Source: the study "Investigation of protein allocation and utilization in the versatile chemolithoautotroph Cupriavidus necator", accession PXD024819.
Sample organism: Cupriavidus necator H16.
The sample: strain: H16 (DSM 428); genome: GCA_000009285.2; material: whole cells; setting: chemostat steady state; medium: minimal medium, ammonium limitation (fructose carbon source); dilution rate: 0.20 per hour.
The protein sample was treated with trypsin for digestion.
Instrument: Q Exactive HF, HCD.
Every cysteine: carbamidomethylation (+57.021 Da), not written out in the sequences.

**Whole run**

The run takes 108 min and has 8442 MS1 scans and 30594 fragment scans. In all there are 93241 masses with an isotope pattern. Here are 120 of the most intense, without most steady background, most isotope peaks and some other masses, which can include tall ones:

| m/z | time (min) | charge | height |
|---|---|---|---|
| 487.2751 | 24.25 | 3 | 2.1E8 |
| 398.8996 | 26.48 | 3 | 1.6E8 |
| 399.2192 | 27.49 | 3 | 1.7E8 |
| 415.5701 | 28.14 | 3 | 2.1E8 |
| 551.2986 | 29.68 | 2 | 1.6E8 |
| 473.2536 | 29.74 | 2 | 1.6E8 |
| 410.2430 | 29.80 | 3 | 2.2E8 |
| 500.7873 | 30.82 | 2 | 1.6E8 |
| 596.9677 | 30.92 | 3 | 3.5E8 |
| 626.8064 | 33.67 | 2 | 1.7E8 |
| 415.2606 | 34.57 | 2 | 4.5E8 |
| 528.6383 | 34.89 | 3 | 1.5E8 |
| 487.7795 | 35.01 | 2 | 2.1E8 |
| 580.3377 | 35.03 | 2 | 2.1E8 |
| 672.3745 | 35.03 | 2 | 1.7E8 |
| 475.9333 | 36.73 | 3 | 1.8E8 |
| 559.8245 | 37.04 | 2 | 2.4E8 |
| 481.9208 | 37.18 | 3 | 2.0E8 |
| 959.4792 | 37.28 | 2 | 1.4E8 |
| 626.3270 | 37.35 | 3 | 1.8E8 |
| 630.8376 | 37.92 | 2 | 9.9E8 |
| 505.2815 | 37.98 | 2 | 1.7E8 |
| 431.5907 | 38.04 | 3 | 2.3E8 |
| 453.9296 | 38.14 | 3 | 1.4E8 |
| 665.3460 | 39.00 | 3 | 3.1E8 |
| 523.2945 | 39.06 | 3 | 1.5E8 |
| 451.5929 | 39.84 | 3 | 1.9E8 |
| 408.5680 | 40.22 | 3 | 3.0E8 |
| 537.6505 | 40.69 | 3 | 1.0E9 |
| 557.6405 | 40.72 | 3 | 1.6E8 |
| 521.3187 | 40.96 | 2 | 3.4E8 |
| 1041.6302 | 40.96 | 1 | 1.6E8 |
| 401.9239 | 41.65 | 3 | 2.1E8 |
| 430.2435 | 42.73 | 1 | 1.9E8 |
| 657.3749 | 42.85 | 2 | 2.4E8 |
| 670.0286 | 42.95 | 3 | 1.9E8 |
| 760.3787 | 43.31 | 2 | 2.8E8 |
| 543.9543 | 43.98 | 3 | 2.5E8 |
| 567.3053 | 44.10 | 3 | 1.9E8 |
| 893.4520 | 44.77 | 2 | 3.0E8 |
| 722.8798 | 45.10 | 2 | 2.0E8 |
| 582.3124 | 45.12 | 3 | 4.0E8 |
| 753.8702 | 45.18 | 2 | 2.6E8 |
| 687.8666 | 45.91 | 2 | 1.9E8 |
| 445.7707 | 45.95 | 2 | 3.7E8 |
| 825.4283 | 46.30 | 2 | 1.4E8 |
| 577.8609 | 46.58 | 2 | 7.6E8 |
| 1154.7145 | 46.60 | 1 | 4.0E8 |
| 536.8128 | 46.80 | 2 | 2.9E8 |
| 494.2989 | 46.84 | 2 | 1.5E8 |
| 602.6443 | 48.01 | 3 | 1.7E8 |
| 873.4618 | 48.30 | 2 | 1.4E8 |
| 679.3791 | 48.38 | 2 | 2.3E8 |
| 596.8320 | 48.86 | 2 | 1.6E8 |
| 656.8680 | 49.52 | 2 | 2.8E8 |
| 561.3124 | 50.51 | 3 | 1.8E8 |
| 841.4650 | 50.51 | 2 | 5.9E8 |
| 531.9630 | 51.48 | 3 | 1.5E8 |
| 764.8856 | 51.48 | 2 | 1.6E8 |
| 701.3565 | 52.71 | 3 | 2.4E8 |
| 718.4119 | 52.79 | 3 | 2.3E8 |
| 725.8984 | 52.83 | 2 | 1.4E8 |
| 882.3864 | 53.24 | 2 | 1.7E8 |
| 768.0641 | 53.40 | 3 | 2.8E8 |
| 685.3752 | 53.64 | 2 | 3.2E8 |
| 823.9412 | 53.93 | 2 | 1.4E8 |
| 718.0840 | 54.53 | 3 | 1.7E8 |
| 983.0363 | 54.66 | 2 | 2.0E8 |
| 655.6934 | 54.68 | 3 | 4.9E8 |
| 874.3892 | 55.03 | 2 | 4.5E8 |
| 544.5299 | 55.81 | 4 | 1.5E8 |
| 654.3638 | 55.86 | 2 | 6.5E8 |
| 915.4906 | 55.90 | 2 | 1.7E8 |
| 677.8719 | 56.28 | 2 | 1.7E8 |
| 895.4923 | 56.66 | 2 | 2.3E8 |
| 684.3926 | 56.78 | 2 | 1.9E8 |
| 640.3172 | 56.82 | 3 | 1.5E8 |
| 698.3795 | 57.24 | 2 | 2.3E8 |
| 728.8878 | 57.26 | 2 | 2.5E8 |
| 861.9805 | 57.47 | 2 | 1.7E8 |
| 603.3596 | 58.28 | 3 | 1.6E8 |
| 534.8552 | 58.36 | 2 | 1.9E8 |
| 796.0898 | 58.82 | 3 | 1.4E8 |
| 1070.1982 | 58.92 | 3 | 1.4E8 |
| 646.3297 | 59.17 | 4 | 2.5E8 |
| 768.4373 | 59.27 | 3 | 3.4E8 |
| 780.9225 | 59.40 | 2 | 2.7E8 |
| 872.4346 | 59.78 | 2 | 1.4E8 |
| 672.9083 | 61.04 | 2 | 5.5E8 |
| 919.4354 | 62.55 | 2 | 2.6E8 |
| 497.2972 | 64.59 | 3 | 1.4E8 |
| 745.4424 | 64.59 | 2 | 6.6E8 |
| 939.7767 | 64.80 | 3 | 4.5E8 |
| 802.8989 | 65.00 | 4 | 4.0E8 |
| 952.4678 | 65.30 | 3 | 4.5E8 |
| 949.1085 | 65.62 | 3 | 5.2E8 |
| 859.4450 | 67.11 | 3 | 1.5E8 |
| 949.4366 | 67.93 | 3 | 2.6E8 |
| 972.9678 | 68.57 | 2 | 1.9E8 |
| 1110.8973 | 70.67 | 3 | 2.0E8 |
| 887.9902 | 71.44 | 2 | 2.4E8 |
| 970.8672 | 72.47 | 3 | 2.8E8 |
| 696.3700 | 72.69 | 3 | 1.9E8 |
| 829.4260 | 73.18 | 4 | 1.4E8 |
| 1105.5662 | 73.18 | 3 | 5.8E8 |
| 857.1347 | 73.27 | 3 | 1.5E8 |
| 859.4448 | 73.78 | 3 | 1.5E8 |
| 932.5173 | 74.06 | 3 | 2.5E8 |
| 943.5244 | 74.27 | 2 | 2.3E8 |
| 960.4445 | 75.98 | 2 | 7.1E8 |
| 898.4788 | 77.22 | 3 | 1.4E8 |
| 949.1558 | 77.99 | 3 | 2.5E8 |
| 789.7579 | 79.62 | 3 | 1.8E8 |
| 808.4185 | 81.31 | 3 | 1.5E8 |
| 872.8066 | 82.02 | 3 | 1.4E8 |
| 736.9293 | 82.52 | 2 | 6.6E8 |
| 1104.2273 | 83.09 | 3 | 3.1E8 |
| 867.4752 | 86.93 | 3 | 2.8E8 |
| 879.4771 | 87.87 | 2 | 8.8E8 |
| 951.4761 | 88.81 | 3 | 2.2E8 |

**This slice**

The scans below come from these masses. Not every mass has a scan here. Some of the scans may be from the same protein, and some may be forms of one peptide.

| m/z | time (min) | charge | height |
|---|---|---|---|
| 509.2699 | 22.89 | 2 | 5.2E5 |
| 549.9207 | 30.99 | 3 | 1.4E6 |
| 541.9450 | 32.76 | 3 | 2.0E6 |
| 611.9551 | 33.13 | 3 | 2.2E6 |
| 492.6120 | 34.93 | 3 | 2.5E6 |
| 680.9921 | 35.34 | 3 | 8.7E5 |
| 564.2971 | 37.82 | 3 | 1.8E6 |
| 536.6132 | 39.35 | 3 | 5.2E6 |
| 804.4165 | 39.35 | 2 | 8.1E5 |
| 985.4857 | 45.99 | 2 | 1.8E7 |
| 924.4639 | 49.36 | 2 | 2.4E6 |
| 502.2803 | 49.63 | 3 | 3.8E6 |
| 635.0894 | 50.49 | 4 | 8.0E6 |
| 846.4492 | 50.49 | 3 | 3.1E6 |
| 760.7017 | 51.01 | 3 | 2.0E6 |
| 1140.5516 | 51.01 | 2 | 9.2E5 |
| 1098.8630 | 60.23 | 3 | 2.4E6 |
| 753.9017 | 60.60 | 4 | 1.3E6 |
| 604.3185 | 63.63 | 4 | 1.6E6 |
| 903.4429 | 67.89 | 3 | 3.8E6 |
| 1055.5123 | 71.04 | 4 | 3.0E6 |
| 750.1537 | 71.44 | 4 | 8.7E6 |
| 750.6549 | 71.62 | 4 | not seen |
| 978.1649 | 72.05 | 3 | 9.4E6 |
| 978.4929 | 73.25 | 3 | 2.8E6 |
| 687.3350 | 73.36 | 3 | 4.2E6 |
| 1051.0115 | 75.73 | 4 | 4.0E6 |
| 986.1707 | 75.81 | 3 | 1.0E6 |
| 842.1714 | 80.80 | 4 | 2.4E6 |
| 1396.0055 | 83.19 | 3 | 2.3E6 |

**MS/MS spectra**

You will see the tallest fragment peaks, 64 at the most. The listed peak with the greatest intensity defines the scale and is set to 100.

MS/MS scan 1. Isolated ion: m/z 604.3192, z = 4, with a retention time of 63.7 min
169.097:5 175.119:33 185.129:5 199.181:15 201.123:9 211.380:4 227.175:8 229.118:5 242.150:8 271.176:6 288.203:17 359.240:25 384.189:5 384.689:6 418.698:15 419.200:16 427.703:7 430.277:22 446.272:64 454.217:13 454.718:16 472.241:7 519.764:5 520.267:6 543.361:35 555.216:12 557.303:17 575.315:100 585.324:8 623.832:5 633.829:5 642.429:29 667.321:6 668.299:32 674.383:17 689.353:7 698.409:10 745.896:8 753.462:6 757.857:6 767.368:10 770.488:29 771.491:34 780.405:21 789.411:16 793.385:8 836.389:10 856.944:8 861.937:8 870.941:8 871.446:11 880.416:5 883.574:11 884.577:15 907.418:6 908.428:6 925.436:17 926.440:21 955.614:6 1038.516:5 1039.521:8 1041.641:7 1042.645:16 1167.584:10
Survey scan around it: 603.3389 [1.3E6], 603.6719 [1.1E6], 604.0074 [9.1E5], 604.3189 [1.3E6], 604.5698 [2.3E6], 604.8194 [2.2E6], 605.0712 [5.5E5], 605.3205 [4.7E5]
First choice: IIKDDLPWQHMLSYVESAIR, almost certain, 99%
Source protein: Nitrite/sulfite reductase (cysI1, Q0K7E6)
Labelled peaks: y_1 175.12; y_2 288.20; y_3 359.24; y_4 446.27; y_5 575.32; y_6 674.38; b_2 227.18; b_5 585.32; b_6 698.41; b_10^2+ 623.83; b_11^2+ 689.35; b_12^2+ 745.90; b_13^2+ 789.41; b_14^2+ 870.94; y_2-17 271.18; y_5-18 557.30; b_13-18^2+ 780.41; b_14-18^2+ 861.94; a_2 199.18; int. AI 185.13; int. LS 201.12; int. DL 229.12; int. IKDD 472.24; int. PWQHML 793.39; b_14^2+ iso1 871.45

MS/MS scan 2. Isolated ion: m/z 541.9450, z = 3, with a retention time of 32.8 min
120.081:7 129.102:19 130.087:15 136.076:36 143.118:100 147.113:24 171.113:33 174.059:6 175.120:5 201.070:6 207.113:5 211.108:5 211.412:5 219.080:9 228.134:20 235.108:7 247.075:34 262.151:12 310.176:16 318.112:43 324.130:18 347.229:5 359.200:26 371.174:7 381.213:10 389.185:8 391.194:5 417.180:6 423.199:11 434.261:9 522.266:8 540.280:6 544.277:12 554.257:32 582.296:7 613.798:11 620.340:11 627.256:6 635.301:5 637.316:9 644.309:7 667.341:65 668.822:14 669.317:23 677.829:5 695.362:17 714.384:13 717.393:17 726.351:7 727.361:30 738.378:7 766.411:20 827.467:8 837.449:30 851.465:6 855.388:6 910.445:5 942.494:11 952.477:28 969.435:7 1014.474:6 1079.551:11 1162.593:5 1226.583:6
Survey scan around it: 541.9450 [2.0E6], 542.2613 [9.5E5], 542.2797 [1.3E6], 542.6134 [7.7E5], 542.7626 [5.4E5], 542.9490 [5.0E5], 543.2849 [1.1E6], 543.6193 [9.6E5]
First choice: AVVQM(+15.99)HDIGIYAYK, almost certain, 99%
Source protein: Nitrite/sulfite reductase (cysI1, Q0K7E6)
Labelled peaks: y_1 147.11; y_2 310.18; y_3 381.21; y_4 544.28; y_6 714.38; y_7 827.47; y_8 942.49; y_9 1079.55; y_9^2+ 540.28; y_10 1226.58; y_10^2+ 613.80; y_11^2+ 677.83; y_12^2+ 727.36; b_2 171.11; b_8 910.45; y_1-18 129.10; y_1-17 130.09; y_10-64 1162.59; y_11-18^2+ 668.82; y_11-17^2+ 669.32; y_12-64^2+ 695.36; a_2 143.12; int. HDIG 423.20; imm Y 136.08

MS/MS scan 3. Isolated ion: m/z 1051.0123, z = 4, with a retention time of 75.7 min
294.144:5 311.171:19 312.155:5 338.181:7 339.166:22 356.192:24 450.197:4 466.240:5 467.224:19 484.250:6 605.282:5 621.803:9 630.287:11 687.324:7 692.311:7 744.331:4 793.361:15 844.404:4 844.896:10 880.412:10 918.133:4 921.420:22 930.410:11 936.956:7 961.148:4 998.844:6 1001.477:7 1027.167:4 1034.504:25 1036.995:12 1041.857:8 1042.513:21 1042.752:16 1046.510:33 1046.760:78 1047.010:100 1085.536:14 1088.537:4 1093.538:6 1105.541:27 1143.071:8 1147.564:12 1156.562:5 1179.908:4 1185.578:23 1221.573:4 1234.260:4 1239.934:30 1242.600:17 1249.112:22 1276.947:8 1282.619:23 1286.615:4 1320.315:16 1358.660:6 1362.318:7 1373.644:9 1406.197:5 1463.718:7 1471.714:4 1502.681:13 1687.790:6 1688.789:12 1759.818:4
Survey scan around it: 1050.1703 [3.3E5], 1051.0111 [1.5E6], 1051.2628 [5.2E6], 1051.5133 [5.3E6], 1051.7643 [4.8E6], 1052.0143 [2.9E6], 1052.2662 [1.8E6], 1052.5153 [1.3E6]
First choice: QNIQYNWMELERVPDVLAELASVEMHAIQTSGNCVR, almost certain, 99%
Source protein: Nitrite/sulfite reductase (cysI1, Q0K7E6)
Labelled peaks: y_5 605.28; y_6 692.31; y_7 793.36; y_8 921.42; y_9 1034.50; y_10 1105.54; y_11 1242.60; y_11^2+ 621.80; y_12 1373.64; y_12^2+ 687.32; y_13 1502.68; y_15 1688.79; y_15^2+ 844.90; y_16 1759.82; y_16^2+ 880.41; y_17^2+ 936.96; y_18^2+ 1001.48; y_19^2+ 1037.00; y_20^2+ 1093.54; y_21^2+ 1143.07; y_23^2+ 1249.11; y_25^3+ 918.13; y_26^3+ 961.15; y_27^3+ 998.84; y_28^3+ 1041.86; y_29^3+ 1085.54; y_30^3+ 1147.56; y_31^3+ 1185.58; y_32^3+ 1239.93; y_33^3+ 1282.62; y_34^3+ 1320.32; b_3 356.19; b_4 484.25; b_3-18 338.18; b_3-17 339.17; b_4-18 466.24; b_4-17 467.22; b_5-17 630.29; b_6-17 744.33; b_7-17 930.41; b_13-17 1687.79; b_13-17^2+ 844.40; b_19-17^2+ 1156.56; b_24-17^2+ 1406.20; b_25-17^2+ 1471.71; precursor-18^4+ 1046.51; precursor-17^4+ 1046.76; int. VPD 312.16; precursor-17^4+ iso1 1047.01

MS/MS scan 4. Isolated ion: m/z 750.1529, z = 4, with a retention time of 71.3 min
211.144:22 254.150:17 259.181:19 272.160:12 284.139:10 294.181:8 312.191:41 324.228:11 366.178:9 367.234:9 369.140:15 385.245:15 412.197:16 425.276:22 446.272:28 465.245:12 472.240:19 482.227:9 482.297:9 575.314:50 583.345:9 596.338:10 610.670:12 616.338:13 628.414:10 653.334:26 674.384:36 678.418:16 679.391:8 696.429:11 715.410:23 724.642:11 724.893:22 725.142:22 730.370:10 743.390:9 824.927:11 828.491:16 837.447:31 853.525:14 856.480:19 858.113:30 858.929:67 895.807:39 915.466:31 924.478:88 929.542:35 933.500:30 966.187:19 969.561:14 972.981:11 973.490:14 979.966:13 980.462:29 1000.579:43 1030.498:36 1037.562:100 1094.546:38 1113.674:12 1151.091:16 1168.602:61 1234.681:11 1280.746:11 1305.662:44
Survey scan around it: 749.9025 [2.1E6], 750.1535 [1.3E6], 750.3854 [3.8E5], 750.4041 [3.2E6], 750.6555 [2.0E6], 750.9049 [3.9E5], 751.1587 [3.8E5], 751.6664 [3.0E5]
First choice: TPILGTIIKDDLPWQHMLSYVESAIR with an M+1 precursor, almost certain, 99%
Source protein: Nitrite/sulfite reductase (cysI1, Q0K7E6)
Labelled peaks: y_4 446.27; y_5 575.31; y_6 674.38; y_7 837.45; y_8 924.48; y_9 1037.56; y_10 1168.60; y_11 1305.66; y_11^2+ 653.33; y_14^2+ 858.93; y_15^2+ 915.47; y_16^2+ 972.98; y_17^2+ 1030.50; y_18^2+ 1094.55; y_19^2+ 1151.09; y_22^3+ 858.11; y_23^3+ 895.81; y_24^3+ 933.50; y_25^4+ 724.64; b_3 312.19; b_4 425.28; b_5 482.30; b_6 583.35; b_7 696.43; b_12 1280.75; b_3-18 294.18; b_7-18 678.42; int. PI 211.14; int. LGT-18 254.15; int. LGT 272.16; int. PW 284.14; int. PIL 324.23; int. ILGT 385.25; int. PWQ 412.20; int. IKDD 472.24; y_25^4+ iso1 724.89; y_25^4+ iso2 725.14; y_16^2+ iso1 973.49

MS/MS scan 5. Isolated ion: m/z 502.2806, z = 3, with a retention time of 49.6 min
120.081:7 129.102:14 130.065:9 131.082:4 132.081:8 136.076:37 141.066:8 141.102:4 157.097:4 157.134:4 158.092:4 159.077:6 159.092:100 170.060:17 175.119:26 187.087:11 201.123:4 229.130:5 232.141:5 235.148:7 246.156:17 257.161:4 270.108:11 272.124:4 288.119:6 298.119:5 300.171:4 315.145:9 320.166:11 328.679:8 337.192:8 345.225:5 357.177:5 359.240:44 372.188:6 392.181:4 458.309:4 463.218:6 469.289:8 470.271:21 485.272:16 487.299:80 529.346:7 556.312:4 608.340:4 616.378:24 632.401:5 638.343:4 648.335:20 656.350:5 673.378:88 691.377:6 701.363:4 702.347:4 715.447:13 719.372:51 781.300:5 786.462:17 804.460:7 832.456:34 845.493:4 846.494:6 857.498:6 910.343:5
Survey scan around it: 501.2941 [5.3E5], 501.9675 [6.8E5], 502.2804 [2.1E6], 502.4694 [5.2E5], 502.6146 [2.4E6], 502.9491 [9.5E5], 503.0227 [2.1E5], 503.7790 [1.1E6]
First choice: KQDLYALWQLAR, almost certain, 99%
Source protein: Nitrite/sulfite reductase (cysI1, Q0K7E6)
Labelled peaks: y_1 175.12; y_2 246.16; y_3 359.24; y_4 487.30; y_5 673.38; y_5^2+ 337.19; y_6 786.46; y_7 857.50; b_2 257.16; b_3 372.19; b_4 485.27; b_5 648.34; b_6 719.37; b_7 832.46; y_1-17 158.09; y_2-17 229.13; y_4-18 469.29; y_4-17 470.27; y_5-17 656.35; y_5-17^2+ 328.68; b_2-18^2+ 120.08; b_6-18 701.36; b_6-17 702.35; a_6 691.38; a_7 804.46; int. LW 300.17; int. WQ 315.15; int. QDL 357.18; int. DLY 392.18; int. DLYA 463.22; imm Y 136.08; imm W 159.09

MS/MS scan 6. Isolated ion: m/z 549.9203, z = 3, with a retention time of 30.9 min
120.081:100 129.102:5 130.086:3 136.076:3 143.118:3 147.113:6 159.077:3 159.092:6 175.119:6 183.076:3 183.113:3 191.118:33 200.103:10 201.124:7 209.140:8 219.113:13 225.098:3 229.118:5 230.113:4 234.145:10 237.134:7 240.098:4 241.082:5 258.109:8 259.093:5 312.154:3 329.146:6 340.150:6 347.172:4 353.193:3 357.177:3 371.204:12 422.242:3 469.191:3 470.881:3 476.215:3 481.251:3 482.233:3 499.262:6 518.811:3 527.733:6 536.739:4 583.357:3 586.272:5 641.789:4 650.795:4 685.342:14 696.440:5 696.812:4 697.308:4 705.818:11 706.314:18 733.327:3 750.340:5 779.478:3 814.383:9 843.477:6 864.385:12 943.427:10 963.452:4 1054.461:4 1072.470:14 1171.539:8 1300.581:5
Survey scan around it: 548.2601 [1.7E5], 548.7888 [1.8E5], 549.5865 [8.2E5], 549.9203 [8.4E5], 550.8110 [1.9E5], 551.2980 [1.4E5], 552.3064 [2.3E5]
First choice: FAQEVEEEWQHSK with an M+1 precursor, almost certain, 99%
Source protein: Nitrite/sulfite reductase (cysI1, Q0K7E6)
Labelled peaks: y_1 147.11; y_2 234.15; y_3 371.20; y_4 499.26; y_5 685.34; y_6 814.38; y_7 943.43; y_8 1072.47; y_8^2+ 536.74; y_9 1171.54; y_9^2+ 586.27; y_10 1300.58; y_10^2+ 650.80; y_12^2+ 750.34; b_2 219.11; b_3 347.17; b_4 476.22; y_1-18 129.10; y_1-17 130.09; y_3-18 353.19; y_4-18 481.25; y_4-17 482.23; y_8-18 1054.46; y_8-18^2+ 527.73; y_10-18^2+ 641.79; y_11-18^2+ 705.82; y_11-17^2+ 706.31; a_2 191.12; int. AQ 200.10; int. EV-28 201.12; int. HS 225.10; int. EV 229.12; int. QE-28 230.11; int. QE-18 240.10; int. EE-18 241.08; int. QE 258.11; int. EE 259.09; int. AQE 329.15; int. QEV 357.18; imm F 120.08; imm W 159.09

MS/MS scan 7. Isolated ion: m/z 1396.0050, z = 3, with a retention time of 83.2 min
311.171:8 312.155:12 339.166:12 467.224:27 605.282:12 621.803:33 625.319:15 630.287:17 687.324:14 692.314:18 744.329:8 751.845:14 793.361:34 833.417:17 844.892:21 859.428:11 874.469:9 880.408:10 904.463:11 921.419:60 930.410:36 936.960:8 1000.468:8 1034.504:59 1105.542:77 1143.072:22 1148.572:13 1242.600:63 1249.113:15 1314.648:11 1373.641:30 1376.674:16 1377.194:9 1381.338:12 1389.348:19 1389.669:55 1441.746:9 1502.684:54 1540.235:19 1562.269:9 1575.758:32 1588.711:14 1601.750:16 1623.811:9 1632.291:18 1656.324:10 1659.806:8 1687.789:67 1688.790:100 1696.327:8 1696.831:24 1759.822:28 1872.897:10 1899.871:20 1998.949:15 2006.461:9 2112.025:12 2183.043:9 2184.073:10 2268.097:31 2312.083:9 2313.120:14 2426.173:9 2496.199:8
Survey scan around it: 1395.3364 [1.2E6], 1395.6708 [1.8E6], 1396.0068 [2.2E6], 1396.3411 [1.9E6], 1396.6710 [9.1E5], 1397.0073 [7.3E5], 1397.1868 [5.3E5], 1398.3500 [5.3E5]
First choice: (-17.03)-QNIQYNWM(+15.99)DLERVPDVLAELASVEMHAIQTSGNCVR, almost certain, 99%
Source protein: a variant or close relative of Nitrite/sulfite reductase (cysI1, Q0K7E6)
Labelled peaks: y_5 605.28; y_6 692.31; y_7 793.36; y_8 921.42; y_9 1034.50; y_10 1105.54; y_11 1242.60; y_11^2+ 621.80; y_12 1373.64; y_12^2+ 687.32; y_13 1502.68; y_13^2+ 751.85; y_14 1601.75; y_15 1688.79; y_15^2+ 844.89; y_16 1759.82; y_16^2+ 880.41; y_17 1872.90; y_17^2+ 936.96; y_21^2+ 1143.07; y_23^2+ 1249.11; b_3 339.17; b_4 467.22; b_5 630.29; b_6 744.33; b_7 930.41; y_21-17 2268.10; a_3 311.17; int. VPD 312.16; int. PDVLAE 625.32

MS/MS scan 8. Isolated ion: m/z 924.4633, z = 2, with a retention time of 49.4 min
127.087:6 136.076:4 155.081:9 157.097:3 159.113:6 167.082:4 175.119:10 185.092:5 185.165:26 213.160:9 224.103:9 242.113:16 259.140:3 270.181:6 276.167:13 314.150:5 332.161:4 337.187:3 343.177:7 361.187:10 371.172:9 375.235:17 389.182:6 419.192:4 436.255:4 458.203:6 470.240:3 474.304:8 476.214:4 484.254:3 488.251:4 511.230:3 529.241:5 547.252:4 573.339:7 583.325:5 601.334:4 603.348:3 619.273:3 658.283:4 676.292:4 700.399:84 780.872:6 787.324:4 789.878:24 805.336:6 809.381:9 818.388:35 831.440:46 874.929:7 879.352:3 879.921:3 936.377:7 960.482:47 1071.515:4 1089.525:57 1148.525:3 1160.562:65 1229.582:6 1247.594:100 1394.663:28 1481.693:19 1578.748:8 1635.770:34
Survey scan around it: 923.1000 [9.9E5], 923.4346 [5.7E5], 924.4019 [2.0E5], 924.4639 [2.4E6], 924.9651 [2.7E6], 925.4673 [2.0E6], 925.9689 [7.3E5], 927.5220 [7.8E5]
First choice: VIGPSFSAEEMPEVVTR, almost certain, 99%
Source protein: Nitrite/sulfite reductase (cysI1, Q0K7E6)
Labelled peaks: y_1 175.12; y_2 276.17; y_3 375.24; y_4 474.30; y_5 603.35; y_6 700.40; y_7 831.44; y_8 960.48; y_9 1089.53; y_10 1160.56; y_11 1247.59; y_12 1394.66; y_13 1481.69; y_14 1578.75; y_14^2+ 789.88; y_15 1635.77; y_15^2+ 818.39; y_16^2+ 874.93; b_2 213.16; b_3 270.18; b_6 601.33; b_11 1148.53; y_2-17 259.14; y_9-18 1071.52; y_11-18 1229.58; y_14-18^2+ 780.87; y_15-18^2+ 809.38; b_5-18 436.26; b_6-18 583.33; a_2 185.17; a_6 573.34; int. GP-28 127.09; int. GP 155.08; int. PS-28 157.10; int. PS-18 167.08; int. PS 185.09; int. GPS-18 224.10; int. GPS 242.11; int. PSF-18 314.15; int. PSF 332.16; int. GPSF 389.18; int. PSFS 419.19; int. PSFSAE 619.27

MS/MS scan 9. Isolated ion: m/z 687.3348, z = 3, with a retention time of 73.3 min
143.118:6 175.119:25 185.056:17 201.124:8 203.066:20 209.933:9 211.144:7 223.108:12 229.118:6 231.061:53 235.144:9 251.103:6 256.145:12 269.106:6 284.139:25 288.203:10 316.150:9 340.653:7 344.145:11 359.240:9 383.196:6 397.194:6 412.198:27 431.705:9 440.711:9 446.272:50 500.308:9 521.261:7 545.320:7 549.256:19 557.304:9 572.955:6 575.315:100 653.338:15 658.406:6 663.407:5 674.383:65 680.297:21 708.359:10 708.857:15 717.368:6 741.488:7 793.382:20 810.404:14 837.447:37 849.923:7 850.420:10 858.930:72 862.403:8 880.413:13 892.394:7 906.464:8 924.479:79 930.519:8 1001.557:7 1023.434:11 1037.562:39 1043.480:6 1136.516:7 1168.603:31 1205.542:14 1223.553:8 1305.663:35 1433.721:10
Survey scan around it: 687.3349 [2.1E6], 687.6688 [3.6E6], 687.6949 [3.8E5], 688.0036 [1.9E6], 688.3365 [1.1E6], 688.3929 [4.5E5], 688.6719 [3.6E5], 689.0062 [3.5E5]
Against scan 1, the neutral mass is about 354.27 Da lighter. Shared peaks include that scan's y_1, y_2, y_3, y_4, y_5 and y_6. Shifted by that mass: that scan's b_5 to 231.06 (b_2 here), b_6 to 344.15 (b_3 here).
First choice: DDLPWQHMLSYVESAIR, almost certain, 99%
Source protein: Nitrite/sulfite reductase (cysI1, Q0K7E6)
Labelled peaks: y_1 175.12; y_2 288.20; y_3 359.24; y_4 446.27; y_5 575.32; y_6 674.38; y_7 837.45; y_8 924.48; y_9 1037.56; y_10 1168.60; y_11 1305.66; y_11^2+ 653.34; y_12 1433.72; y_12^2+ 717.37; y_13^2+ 810.40; y_14^2+ 858.93; y_14^3+ 572.96; b_2 231.06; b_3 344.15; b_7 892.39; b_8 1023.43; b_9 1136.52; b_10 1223.55; y_5-18 557.30; y_8-18 906.46; y_12-18^2+ 708.36; y_12-17^2+ 708.86; y_14-18^2+ 849.92; y_14-17^2+ 850.42; b_10-18 1205.54; a_2 203.07; a_3 316.15; int. LS 201.12; int. LP 211.14; int. SY-28 223.11; int. DL 229.12; int. SY 251.10; int. PW-28 256.15; int. HM 269.11; int. PW 284.14; int. PWQ 412.20; int. PWQH 549.26; int. PWQHM 680.30; int. PWQHML 793.38

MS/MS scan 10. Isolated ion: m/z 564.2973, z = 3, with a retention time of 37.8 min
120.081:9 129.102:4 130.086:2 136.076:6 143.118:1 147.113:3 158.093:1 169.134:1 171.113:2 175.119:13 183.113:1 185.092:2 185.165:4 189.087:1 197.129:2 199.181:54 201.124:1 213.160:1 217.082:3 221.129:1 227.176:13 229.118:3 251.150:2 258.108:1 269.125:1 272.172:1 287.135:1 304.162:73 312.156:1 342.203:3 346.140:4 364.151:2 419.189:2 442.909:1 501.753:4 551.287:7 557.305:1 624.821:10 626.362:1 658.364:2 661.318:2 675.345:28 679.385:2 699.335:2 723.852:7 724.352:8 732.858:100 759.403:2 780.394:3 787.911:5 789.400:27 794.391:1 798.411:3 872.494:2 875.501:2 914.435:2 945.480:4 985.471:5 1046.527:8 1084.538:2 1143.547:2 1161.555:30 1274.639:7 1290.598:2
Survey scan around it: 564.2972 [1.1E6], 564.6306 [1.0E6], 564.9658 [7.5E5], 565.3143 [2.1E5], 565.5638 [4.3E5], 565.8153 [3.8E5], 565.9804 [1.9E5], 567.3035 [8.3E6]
First choice: IIDTFVANRIEDER, almost certain, 99%
Source protein: Nitrite/sulfite reductase (cysI1, Q0K7E6)
Labelled peaks: y_1 175.12; y_2 304.16; y_3 419.19; y_5 661.32; y_8^2+ 501.75; y_9^2+ 551.29; y_10^2+ 624.82; y_11^2+ 675.35; y_12^2+ 732.86; y_13^2+ 789.40; b_2 227.18; b_3 342.20; y_1-17 158.09; y_2-17 287.14; y_7-17 914.44; y_8-17 985.47; y_9-17 1084.54; y_12-18^2+ 723.85; y_12-17^2+ 724.35; y_13-18^2+ 780.39; a_2 199.18; int. VA-28 143.12; int. VA 171.11; int. DT-28 189.09; int. ID-28 201.12; int. DT 217.08; int. ID 229.12; int. DTF-18 346.14; int. DTF 364.15; imm F 120.08

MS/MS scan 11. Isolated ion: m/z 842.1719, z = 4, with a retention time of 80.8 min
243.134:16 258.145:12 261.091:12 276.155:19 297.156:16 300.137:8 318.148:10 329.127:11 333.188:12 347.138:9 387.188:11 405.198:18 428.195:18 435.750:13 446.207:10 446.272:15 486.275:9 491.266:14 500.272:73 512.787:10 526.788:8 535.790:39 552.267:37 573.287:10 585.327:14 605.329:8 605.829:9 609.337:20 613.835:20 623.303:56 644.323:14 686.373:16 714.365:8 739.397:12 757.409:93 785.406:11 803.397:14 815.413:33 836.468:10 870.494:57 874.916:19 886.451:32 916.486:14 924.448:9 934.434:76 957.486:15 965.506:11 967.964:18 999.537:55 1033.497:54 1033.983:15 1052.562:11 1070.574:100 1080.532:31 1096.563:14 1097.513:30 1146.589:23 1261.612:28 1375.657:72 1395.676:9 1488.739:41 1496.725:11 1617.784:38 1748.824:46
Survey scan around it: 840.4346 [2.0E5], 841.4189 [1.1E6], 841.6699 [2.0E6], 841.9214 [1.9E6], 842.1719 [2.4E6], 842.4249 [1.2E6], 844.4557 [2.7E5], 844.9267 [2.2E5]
First choice: none found

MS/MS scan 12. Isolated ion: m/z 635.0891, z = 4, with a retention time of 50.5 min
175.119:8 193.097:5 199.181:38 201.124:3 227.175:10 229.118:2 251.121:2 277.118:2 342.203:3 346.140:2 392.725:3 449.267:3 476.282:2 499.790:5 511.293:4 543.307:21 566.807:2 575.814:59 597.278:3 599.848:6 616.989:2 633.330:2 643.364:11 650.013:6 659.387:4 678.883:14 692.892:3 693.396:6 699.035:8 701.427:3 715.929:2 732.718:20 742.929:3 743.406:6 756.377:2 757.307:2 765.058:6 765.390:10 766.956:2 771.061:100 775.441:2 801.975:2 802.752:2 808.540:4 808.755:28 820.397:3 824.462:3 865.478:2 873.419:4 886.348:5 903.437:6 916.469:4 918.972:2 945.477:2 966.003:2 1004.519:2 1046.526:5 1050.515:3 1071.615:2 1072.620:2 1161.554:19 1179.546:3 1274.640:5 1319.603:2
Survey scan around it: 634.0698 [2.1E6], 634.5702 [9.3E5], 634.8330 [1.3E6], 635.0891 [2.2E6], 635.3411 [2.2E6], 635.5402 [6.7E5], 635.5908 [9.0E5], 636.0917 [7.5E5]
Relative to scan 10, the neutral mass is about 846.46 Da heavier. Recurring here: that scan's b_2, b_3 and y_1.
First choice: IIDTFVANRIEDERFIETLSR, almost certain, 99%
Source protein: Nitrite/sulfite reductase (cysI1, Q0K7E6)
Labelled peaks: y_1 175.12; y_4 476.28; y_7 865.48; y_8^2+ 511.29; y_9^2+ 575.81; y_10^2+ 633.33; y_15^3+ 616.99; y_16^3+ 650.01; y_17^3+ 699.04; y_18^3+ 732.72; y_19^3+ 771.06; y_20^3+ 808.76; b_2 227.18; b_3 342.20; y_9-18^2+ 566.81; y_15-17^2+ 916.47; y_16-17^2+ 966.00; a_2 199.18; int. LS 201.12; int. ID 229.12
Likely co-fragmented peptide: RYYGGCEYVDVVEQLAIDRVK, 4+, precursor 633.82. Ions: b_5 597.28; y_6 701.43; b_6 757.31; b_7 886.35; y_9 1071.62

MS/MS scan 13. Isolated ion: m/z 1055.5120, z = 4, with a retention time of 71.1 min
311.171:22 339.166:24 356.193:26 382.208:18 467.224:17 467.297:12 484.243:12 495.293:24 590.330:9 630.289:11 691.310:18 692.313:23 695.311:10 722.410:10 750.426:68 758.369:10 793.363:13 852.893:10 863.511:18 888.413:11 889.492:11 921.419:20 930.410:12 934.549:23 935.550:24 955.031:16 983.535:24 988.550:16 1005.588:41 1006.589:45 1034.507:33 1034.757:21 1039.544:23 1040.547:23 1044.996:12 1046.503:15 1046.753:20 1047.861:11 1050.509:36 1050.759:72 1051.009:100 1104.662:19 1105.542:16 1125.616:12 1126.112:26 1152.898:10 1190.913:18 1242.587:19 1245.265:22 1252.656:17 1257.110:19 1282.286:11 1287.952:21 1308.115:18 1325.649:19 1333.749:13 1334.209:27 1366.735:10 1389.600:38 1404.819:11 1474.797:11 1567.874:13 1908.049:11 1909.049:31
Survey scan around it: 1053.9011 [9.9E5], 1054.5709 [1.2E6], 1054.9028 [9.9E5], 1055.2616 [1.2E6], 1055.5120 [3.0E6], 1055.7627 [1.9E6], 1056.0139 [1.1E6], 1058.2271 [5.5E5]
First choice: QNIQYNWMELERVPDVLAELASVEM(+15.99)HAIQTSGNCVR with an M+2 precursor, highly likely, 90%
Source protein: Nitrite/sulfite reductase (cysI1, Q0K7E6)
Labelled peaks: y_6 692.31; y_7 793.36; y_8 921.42; y_9 1034.51; y_10 1105.54; y_11 1242.59; y_15^2+ 852.89; y_16^2+ 888.41; y_19^2+ 1045.00; y_30^3+ 1152.90; y_31^3+ 1190.91; y_32^3+ 1245.27; y_33^3+ 1287.95; y_34^3+ 1325.65; b_3 356.19; b_3-17 339.17; b_4-17 467.22; b_5-17 630.29; b_7-17 930.41; precursor-18^4+ 1050.51; precursor-17^4+ 1050.76; precursor-17^4+ iso1 1051.01

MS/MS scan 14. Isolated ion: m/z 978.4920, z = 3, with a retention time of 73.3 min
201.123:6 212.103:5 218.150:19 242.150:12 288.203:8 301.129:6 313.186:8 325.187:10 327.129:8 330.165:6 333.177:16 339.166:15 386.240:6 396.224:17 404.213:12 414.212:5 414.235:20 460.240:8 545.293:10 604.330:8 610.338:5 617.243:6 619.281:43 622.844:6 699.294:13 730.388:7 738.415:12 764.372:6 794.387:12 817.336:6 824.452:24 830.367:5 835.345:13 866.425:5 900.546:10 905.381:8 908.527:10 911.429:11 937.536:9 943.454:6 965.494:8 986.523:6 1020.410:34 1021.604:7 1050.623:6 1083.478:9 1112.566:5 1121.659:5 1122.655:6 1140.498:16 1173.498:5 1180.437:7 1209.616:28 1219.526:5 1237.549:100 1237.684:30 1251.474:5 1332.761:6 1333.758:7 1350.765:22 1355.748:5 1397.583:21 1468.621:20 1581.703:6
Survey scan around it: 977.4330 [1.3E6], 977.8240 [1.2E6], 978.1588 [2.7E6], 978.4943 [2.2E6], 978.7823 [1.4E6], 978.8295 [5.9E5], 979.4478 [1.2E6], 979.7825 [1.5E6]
First choice: AGLATPNIGLLTDIIACPGGDFCSLAN(+0.98)AK with an M+2 precursor, highly likely, 90%
Source protein: Nitrite/sulfite reductase (cysI1, Q0K7E6)
Labelled peaks: y_2 218.15; y_3 333.18; y_4 404.21; y_6 604.33; y_8 911.43; y_10 1083.48; y_11 1140.50; y_12 1237.55; y_12^2+ 619.28; y_13 1397.58; y_13^2+ 699.29; y_14 1468.62; y_15 1581.70; b_3 242.15; b_4 313.19; b_5 414.24; b_8 738.42; b_10 908.53; b_11 1021.60; b_12 1122.66; b_13 1237.68; b_14 1350.77; y_2-17 201.12; b_5-18 396.22; b_14-18 1332.76; a_5 386.24; int. PN 212.10; int. PNI 325.19; int. PGGD 327.13; int. LTD 330.17; b_14-18 iso1 1333.76

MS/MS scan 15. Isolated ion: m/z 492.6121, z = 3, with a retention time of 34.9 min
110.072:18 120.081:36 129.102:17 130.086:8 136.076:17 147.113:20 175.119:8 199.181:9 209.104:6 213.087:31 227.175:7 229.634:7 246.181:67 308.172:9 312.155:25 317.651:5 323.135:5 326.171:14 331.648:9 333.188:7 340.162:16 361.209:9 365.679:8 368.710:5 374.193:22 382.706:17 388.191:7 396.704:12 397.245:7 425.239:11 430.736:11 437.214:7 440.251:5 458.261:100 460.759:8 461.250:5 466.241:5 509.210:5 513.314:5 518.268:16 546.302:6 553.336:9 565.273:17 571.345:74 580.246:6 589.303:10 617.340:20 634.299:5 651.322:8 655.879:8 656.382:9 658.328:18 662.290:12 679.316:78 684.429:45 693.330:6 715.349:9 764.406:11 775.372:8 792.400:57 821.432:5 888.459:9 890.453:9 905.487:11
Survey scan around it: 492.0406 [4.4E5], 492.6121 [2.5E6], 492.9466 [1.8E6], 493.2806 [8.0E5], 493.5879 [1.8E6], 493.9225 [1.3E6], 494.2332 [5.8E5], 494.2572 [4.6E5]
First choice: VAHEQNLILPDVK, almost certain, 99%
Source protein: Nitrite/sulfite reductase (cysI1, Q0K7E6)
Labelled peaks: y_1 147.11; y_2 246.18; y_3 361.21; y_4 458.26; y_4^2+ 229.63; y_5 571.35; y_6 684.43; b_3 308.17; b_4 437.21; b_5 565.27; b_6 679.32; b_6^2+ 340.16; b_7 792.40; b_7^2+ 396.70; b_8 905.49; y_1-18 129.10; y_1-17 130.09; y_4-18 440.25; y_5-18 553.34; b_6-17 662.29; b_6-17^2+ 331.65; b_7-17 775.37; b_7-17^2+ 388.19; b_8-17 888.46; a_6 651.32; a_7 764.41; int. LI-28 199.18; int. AH 209.10; int. PD 213.09; int. LI 227.18; int. PDV 312.16; int. LPD 326.17; int. LPDV 425.24; int. HEQN 509.21; imm H 110.07

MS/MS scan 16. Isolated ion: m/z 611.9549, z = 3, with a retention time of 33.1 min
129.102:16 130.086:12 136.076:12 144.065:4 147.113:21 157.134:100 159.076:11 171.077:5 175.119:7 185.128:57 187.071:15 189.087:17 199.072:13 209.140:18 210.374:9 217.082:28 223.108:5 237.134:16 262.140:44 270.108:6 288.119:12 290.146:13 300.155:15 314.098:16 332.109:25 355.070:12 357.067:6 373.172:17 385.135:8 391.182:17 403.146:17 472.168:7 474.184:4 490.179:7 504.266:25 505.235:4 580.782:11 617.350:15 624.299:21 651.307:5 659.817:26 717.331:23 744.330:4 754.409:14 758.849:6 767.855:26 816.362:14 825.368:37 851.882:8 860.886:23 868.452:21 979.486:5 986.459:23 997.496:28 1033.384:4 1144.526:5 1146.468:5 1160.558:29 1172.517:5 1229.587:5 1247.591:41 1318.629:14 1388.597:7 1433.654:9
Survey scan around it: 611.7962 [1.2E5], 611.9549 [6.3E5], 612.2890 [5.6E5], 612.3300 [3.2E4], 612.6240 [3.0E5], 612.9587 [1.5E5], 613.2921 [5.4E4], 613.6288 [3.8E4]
First choice: LADTDASYENHLLEDK, almost certain, 99%
Source protein: Nitrite/sulfite reductase (cysI1, Q0K7E6)
Labelled peaks: y_1 147.11; y_2 262.14; y_3 391.18; y_4 504.27; y_5 617.35; y_6 754.41; y_7 868.45; y_8 997.50; y_9 1160.56; y_9^2+ 580.78; y_10 1247.59; y_10^2+ 624.30; y_11 1318.63; y_11^2+ 659.82; y_12 1433.65; y_12^2+ 717.33; y_13^2+ 767.86; y_14^2+ 825.37; y_15^2+ 860.89; b_2 185.13; b_3 300.16; y_1-18 129.10; y_1-17 130.09; y_3-18 373.17; y_8-18 979.49; y_10-18 1229.59; y_11-17^2+ 651.31; y_13-18^2+ 758.85; y_14-18^2+ 816.36; y_15-18^2+ 851.88; a_2 157.13; int. AS 159.08; int. AD 187.07; int. DT-28 189.09; int. DT-18 199.07; int. DT 217.08; int. ADT-18 270.11; int. ADT 288.12; int. DTD-18 314.10; int. DTD 332.11; int. ADTD 403.15; imm Y 136.08

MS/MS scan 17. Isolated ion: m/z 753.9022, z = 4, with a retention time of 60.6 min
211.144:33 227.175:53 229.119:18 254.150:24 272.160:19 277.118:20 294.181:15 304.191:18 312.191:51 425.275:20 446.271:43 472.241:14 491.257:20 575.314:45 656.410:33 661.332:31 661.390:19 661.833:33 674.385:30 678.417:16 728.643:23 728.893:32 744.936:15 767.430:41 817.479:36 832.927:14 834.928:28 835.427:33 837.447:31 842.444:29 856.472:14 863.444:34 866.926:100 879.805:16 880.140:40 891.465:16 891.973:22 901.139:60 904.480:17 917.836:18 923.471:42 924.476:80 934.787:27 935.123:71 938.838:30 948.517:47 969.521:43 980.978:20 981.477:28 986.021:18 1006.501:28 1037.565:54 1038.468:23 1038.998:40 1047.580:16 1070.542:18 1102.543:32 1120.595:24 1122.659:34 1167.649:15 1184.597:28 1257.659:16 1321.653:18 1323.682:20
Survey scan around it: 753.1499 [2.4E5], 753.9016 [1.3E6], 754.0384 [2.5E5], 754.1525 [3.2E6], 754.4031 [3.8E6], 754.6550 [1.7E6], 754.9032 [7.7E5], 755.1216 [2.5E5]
Against scan 1, this peptide measures about 598.33 Da heavier. Recurring here: that scan's y_4, y_5 and y_6.
First choice: TPILGTIIKDDLPWQHM(+15.99)LSYVESAIR, almost certain, 99%
Source protein: Nitrite/sulfite reductase (cysI1, Q0K7E6)
Labelled peaks: y_4 446.27; y_5 575.31; y_6 674.39; y_7 837.45; y_8 924.48; y_9 1037.57; y_10 1184.60; y_11 1321.65; y_11^2+ 661.33; y_14^2+ 866.93; y_15^2+ 923.47; y_16^2+ 980.98; y_18^2+ 1102.54; y_22^3+ 863.44; y_23^3+ 901.14; y_24^3+ 938.84; y_25^4+ 728.64; b_3 312.19; b_4 425.28; y_10-64 1120.60; y_11-64 1257.66; y_14-64^2+ 834.93; y_15-64^2+ 891.47; y_18-64^2+ 1070.54; b_3-18 294.18; b_7-18 678.42; int. PI 211.14; int. IL 227.18; int. DL 229.12; int. LGT-18 254.15; int. LGT 272.16; int. IKDD 472.24; y_11^2+ iso1 661.83; y_25^4+ iso1 728.89; y_14-64^2+ iso1 835.43; y_15-64^2+ iso1 891.97; y_16^2+ iso1 981.48

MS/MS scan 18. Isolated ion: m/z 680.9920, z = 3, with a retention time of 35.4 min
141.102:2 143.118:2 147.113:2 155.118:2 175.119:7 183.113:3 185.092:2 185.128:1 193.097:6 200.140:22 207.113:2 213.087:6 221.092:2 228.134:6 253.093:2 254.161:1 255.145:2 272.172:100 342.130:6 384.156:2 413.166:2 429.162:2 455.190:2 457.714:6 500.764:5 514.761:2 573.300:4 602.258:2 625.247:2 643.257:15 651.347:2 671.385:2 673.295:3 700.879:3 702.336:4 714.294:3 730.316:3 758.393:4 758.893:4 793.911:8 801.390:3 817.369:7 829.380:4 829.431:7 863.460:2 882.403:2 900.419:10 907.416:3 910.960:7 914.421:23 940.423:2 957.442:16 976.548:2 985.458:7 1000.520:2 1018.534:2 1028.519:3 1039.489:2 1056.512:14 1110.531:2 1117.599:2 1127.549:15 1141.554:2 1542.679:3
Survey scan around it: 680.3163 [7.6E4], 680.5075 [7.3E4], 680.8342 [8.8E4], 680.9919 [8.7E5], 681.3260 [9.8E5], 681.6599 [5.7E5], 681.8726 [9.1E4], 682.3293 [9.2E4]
First choice: NITTDHFAGVAPDESVDPR, almost certain, 99%
Source protein: Nitrite/sulfite reductase (cysI1, Q0K7E6)
Labelled peaks: y_1 175.12; y_2 272.17; y_5 573.30; y_6 702.34; y_7 817.37; y_8 914.42; y_8^2+ 457.71; y_9 985.46; y_11 1141.55; y_17^2+ 907.42; b_2 228.13; b_7 829.38; b_8 900.42; b_9 957.44; b_10 1056.51; b_11 1127.55; y_2-18 254.16; y_2-17 255.15; b_8-18 882.40; b_9-17 940.42; b_10-17 1039.49; b_11-17 1110.53; a_2 200.14; a_7 801.39; a_10 1028.52; int. PD-28 185.09; int. PD 213.09; int. DH 253.09; int. PDE 342.13; int. APDE 413.17; int. PDES 429.16; int. TTDH 455.19; int. PDESVD 643.26

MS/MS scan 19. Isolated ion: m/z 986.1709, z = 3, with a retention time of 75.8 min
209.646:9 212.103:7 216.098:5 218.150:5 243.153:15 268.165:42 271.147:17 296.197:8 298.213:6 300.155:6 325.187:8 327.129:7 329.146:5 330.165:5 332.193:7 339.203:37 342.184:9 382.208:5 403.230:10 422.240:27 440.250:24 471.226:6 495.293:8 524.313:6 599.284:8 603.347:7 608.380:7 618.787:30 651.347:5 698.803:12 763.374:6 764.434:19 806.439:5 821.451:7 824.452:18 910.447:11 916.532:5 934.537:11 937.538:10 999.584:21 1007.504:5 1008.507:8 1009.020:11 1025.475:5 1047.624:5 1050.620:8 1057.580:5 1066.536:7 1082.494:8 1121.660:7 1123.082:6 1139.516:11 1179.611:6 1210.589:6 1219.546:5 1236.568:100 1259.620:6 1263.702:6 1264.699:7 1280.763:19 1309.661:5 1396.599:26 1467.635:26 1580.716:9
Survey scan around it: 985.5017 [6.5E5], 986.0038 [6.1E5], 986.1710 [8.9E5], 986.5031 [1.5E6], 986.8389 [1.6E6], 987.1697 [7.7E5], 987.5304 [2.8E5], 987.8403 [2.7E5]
First choice: (+26.02)-AGLATPNIGLLTDIIACPGGDFCSLANAK, highly likely, 90%
Source protein: Nitrite/sulfite reductase (cysI1, Q0K7E6)
Labelled peaks: y_2 218.15; y_3 332.19; y_4 403.23; y_6 603.35; y_7 763.37; y_8 910.45; y_9 1025.48; y_10 1082.49; y_11 1139.52; y_12 1236.57; y_12^2+ 618.79; y_13 1396.60; y_13^2+ 698.80; y_14 1467.64; y_15 1580.72; y_25^2+ 1309.66; b_3 268.17; b_4 339.20; b_5 440.25; b_7 651.35; b_8 764.43; b_9 821.45; b_10 934.54; b_11 1047.62; b_13 1263.70; y_12-17 1219.55; b_5-18 422.24; b_10-18 916.53; int. PN 212.10; int. IIA 298.21; int. PNI 325.19; int. PGGD 327.13; int. LTD 330.17; int. PNIG 382.21; int. PNIGL 495.29; int. PNIGLL 608.38; b_13 iso1 1264.70

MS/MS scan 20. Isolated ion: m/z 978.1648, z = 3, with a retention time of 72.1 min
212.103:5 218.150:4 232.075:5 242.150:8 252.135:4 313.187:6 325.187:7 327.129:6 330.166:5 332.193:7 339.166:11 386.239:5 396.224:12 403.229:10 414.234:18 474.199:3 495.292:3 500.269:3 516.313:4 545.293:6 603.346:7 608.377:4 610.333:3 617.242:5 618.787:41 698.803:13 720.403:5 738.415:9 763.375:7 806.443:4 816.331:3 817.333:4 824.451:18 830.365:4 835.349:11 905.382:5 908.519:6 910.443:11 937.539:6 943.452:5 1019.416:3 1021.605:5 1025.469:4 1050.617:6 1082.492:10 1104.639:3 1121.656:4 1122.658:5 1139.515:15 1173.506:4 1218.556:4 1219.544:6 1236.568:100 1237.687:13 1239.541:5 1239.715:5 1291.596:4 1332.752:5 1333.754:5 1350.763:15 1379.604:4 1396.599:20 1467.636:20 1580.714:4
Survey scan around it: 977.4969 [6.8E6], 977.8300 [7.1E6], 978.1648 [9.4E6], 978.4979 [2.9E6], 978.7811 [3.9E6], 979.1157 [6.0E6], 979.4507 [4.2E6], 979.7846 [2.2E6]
First choice: AGLATPNIGLLTDIIACPGGDFCSLANAK with an M+2 precursor, almost certain, 99%
Source protein: Nitrite/sulfite reductase (cysI1, Q0K7E6)
Labelled peaks: y_2 218.15; y_3 332.19; y_4 403.23; y_5 516.31; y_6 603.35; y_7 763.38; y_8 910.44; y_9 1025.47; y_10 1082.49; y_11 1139.52; y_12 1236.57; y_12^2+ 618.79; y_13 1396.60; y_13^2+ 698.80; y_14 1467.64; y_15 1580.71; b_3 242.15; b_4 313.19; b_5 414.23; b_8 738.42; b_10 908.52; b_11 1021.61; b_12 1122.66; b_13 1237.69; b_14 1350.76; y_12-18 1218.56; y_12-17 1219.54; b_5-18 396.22; b_8-18 720.40; b_12-18 1104.64; b_14-18 1332.75; a_5 386.24; int. PN 212.10; int. AC 232.08; int. PNI 325.19; int. PGGD 327.13; int. LTD 330.17; int. PGGDF 474.20; int. PNIGL 495.29; int. PNIGLL 608.38; b_14-18 iso1 1333.75

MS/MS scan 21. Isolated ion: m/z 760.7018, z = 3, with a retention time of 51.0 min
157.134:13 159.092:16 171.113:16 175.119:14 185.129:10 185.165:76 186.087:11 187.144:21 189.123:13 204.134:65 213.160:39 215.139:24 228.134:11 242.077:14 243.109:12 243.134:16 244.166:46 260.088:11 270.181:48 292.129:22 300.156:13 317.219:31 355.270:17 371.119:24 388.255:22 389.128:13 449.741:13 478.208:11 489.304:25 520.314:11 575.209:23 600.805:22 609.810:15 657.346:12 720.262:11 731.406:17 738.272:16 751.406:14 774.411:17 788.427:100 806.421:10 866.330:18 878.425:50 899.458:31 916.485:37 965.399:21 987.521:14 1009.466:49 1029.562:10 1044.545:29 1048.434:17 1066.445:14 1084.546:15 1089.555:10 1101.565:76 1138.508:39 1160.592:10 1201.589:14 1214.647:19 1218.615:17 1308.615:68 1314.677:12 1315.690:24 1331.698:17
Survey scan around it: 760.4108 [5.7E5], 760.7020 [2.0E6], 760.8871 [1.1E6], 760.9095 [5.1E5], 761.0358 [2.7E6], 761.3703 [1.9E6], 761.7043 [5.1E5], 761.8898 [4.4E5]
First choice: DGSEWYQVTLGGAQGNQTALGK, almost certain, 99%
Source protein: Nitrite/sulfite reductase (cysI1, Q0K7E6)
Labelled peaks: y_2 204.13; y_3 317.22; y_4 388.26; y_5 489.30; y_7 731.41; y_8 788.43; y_9 916.49; y_10 987.52; y_11 1044.55; y_12 1101.57; y_13 1214.65; y_14 1315.69; b_3 260.09; b_4 389.13; b_5 575.21; b_6 738.27; b_7 866.33; b_8 965.40; b_9 1066.45; y_9-17 899.46; y_9-18^2+ 449.74; y_12-17 1084.55; b_3-18 242.08; b_4-18 371.12; b_6-18 720.26; b_9-18 1048.43; int. AL-28 157.13; int. LG 171.11; int. AL 185.13; int. QG 186.09; int. TL-28 187.14; int. TL 215.14; int. QV 228.13; int. NQ 243.11; int. YQ 292.13; int. WYQ 478.21; imm W 159.09

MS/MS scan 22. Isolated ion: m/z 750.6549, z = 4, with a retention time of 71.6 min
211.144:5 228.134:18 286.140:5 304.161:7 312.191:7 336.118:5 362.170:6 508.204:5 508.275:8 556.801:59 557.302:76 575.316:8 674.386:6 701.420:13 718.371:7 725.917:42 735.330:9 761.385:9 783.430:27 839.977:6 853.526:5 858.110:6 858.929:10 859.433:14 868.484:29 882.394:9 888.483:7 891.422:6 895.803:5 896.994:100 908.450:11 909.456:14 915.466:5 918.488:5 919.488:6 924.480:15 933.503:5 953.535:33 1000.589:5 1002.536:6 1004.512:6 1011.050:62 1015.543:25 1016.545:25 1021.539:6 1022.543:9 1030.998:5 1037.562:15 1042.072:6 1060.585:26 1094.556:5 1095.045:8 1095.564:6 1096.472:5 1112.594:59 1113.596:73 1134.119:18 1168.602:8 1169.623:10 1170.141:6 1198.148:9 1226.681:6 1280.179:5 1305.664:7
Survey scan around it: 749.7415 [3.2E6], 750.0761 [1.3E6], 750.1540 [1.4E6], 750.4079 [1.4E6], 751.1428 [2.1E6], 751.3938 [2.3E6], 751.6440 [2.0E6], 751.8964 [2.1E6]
First choice: TPILGTIIKDDLPWQHMLSYVESAIR with an M+3 precursor, highly likely, 90%
Source protein: Nitrite/sulfite reductase (cysI1, Q0K7E6)
Labelled peaks: y_5 575.32; y_6 674.39; y_8 924.48; y_9 1037.56; y_10 1168.60; y_11 1305.66; y_14^2+ 858.93; y_15^2+ 915.47; y_18^2+ 1094.56; y_22^3+ 858.11; y_23^3+ 895.80; y_24^3+ 933.50; b_3 312.19; y_5-18 557.30; y_14^2+ iso1 859.43

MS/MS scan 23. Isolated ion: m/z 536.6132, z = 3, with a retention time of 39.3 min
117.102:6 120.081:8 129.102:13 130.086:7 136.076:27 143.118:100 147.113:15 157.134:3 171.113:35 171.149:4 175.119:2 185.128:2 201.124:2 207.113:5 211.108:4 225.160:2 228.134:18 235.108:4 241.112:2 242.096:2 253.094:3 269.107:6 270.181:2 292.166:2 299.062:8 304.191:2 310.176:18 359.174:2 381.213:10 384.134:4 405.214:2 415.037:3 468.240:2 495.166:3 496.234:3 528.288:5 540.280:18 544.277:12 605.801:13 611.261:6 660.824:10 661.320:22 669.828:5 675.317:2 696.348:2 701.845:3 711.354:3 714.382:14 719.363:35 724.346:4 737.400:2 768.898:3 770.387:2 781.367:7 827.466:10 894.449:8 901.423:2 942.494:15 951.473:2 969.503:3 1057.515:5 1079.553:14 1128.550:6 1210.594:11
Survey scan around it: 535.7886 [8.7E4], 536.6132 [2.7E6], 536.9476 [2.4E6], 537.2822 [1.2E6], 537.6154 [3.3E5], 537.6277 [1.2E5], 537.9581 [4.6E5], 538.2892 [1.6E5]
Relative to scan 2, the neutral mass is about 16.00 Da lighter. The peaks in common include scan 2's y_2, y_3, y_4, y_6, y_7, y_8, y_9 and y_9^2+. Moved by the same mass, divided by the ion's charge: that scan's b_8 to 894.45, y_10 to 1210.59, y_10^2+ to 605.80, y_11^2+ to 669.83, y_12^2+ to 719.36.
First choice: AVVQMHDIGIYAYK, almost certain, 99%
Source protein: Nitrite/sulfite reductase (cysI1, Q0K7E6)
Labelled peaks: y_1 147.11; y_2 310.18; y_3 381.21; y_4 544.28; y_6 714.38; y_7 827.47; y_8 942.49; y_9 1079.55; y_9^2+ 540.28; y_10 1210.59; y_10^2+ 605.80; y_11^2+ 669.83; y_12^2+ 719.36; y_13^2+ 768.90; b_2 171.11; b_3 270.18; b_7 781.37; b_8 894.45; b_9 951.47; y_1-18 129.10; y_1-17 130.09; y_2-18 292.17; y_11-18^2+ 660.82; y_11-17^2+ 661.32; a_2 143.12; int. YA-28 207.11; int. VQ 228.13; int. YA 235.11; int. MH-28 241.11; int. HD 253.09; int. MH 269.11; int. VQM 359.17; int. MHD 384.13; int. GIYA 405.21; int. VQMH 496.23; imm Y 136.08

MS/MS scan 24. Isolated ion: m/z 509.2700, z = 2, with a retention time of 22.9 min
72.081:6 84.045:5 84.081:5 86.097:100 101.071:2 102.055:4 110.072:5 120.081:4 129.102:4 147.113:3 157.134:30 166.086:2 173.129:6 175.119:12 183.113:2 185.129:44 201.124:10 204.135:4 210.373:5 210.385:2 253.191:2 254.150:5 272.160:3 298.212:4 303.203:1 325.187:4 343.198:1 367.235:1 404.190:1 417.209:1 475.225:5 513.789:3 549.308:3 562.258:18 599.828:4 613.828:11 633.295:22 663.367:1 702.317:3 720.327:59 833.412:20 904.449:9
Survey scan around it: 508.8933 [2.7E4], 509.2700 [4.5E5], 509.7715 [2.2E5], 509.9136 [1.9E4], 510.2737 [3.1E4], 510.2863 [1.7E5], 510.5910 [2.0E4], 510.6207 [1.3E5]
First choice: IAISASANDR, almost certain, 99%
Source protein: Nitrite/sulfite reductase (cysI1, Q0K7E6)
Labelled peaks: y_1 175.12; y_3 404.19; y_4 475.23; y_5 562.26; y_6 633.30; y_7 720.33; y_8 833.41; y_8^2+ 417.21; y_9 904.45; b_2 185.13; b_3 298.21; y_7-18 702.32; b_4-18 367.24; a_2 157.13; int. IS-28 173.13; int. IS-18 183.11; int. IS 201.12; int. AIS-18 254.15; int. AIS 272.16; int. AISA 343.20; imm L/I 86.10

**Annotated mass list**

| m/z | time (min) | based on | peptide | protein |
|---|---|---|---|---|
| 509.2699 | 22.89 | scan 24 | IAISASANDR | cysI1 |
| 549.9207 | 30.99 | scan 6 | FAQEVEEEWQHSK with an M+1 precursor | cysI1 |
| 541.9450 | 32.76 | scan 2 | AVVQM(+15.99)HDIGIYAYK | cysI1 |
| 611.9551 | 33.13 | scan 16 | LADTDASYENHLLEDK | cysI1 |
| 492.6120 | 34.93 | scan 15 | VAHEQNLILPDVK | cysI1 |
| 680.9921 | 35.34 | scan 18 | NITTDHFAGVAPDESVDPR | cysI1 |
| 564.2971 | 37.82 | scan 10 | IIDTFVANRIEDER | cysI1 |
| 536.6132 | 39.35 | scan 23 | AVVQMHDIGIYAYK | cysI1 |
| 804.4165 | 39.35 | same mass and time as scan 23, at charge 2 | AVVQMHDIGIYAYK | cysI1 |
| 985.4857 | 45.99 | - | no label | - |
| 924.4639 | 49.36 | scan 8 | VIGPSFSAEEMPEVVTR | cysI1 |
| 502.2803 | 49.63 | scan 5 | KQDLYALWQLAR | cysI1 |
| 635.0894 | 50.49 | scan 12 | IIDTFVANRIEDERFIETLSR | cysI1 |
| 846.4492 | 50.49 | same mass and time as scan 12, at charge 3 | IIDTFVANRIEDERFIETLSR | cysI1 |
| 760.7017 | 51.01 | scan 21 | DGSEWYQVTLGGAQGNQTALGK | cysI1 |
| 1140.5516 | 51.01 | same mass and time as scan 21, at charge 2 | DGSEWYQVTLGGAQGNQTALGK | cysI1 |
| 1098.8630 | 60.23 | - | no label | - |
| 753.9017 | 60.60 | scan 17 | TPILGTIIKDDLPWQHM(+15.99)LSYVESAIR | cysI1 |
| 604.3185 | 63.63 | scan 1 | IIKDDLPWQHMLSYVESAIR | cysI1 |
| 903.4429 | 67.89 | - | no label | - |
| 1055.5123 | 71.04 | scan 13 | QNIQYNWMELERVPDVLAELASVEM(+15.99)HAIQTSGNCVR with an M+2 precursor | cysI1 |
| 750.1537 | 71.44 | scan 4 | TPILGTIIKDDLPWQHMLSYVESAIR with an M+1 precursor | cysI1 |
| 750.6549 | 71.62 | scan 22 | TPILGTIIKDDLPWQHMLSYVESAIR with an M+3 precursor | cysI1 |
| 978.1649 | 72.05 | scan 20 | AGLATPNIGLLTDIIACPGGDFCSLANAK with an M+2 precursor | cysI1 |
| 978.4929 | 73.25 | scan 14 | AGLATPNIGLLTDIIACPGGDFCSLAN(+0.98)AK with an M+2 precursor | cysI1 |
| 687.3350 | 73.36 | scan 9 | DDLPWQHMLSYVESAIR | cysI1 |
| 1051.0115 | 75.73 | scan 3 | QNIQYNWMELERVPDVLAELASVEMHAIQTSGNCVR | cysI1 |
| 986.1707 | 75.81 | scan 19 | (+26.02)-AGLATPNIGLLTDIIACPGGDFCSLANAK | cysI1 |
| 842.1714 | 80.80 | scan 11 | no label | - |
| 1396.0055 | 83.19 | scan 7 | (-17.03)-QNIQYNWM(+15.99)DLERVPDVLAELASVEMHAIQTSGNCVR | a variant or close relative of cysI1 |

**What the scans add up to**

- Scans 1, 2, 3, 4, 5, 6, 7, 8, 9, 10, 12, 13, 14, 15, 16, 17, 18, 19, 20, 21, 22, 23 and 24: 17 peptides of Nitrite/sulfite reductase (cysI1, Q0K7E6) or of its close relatives.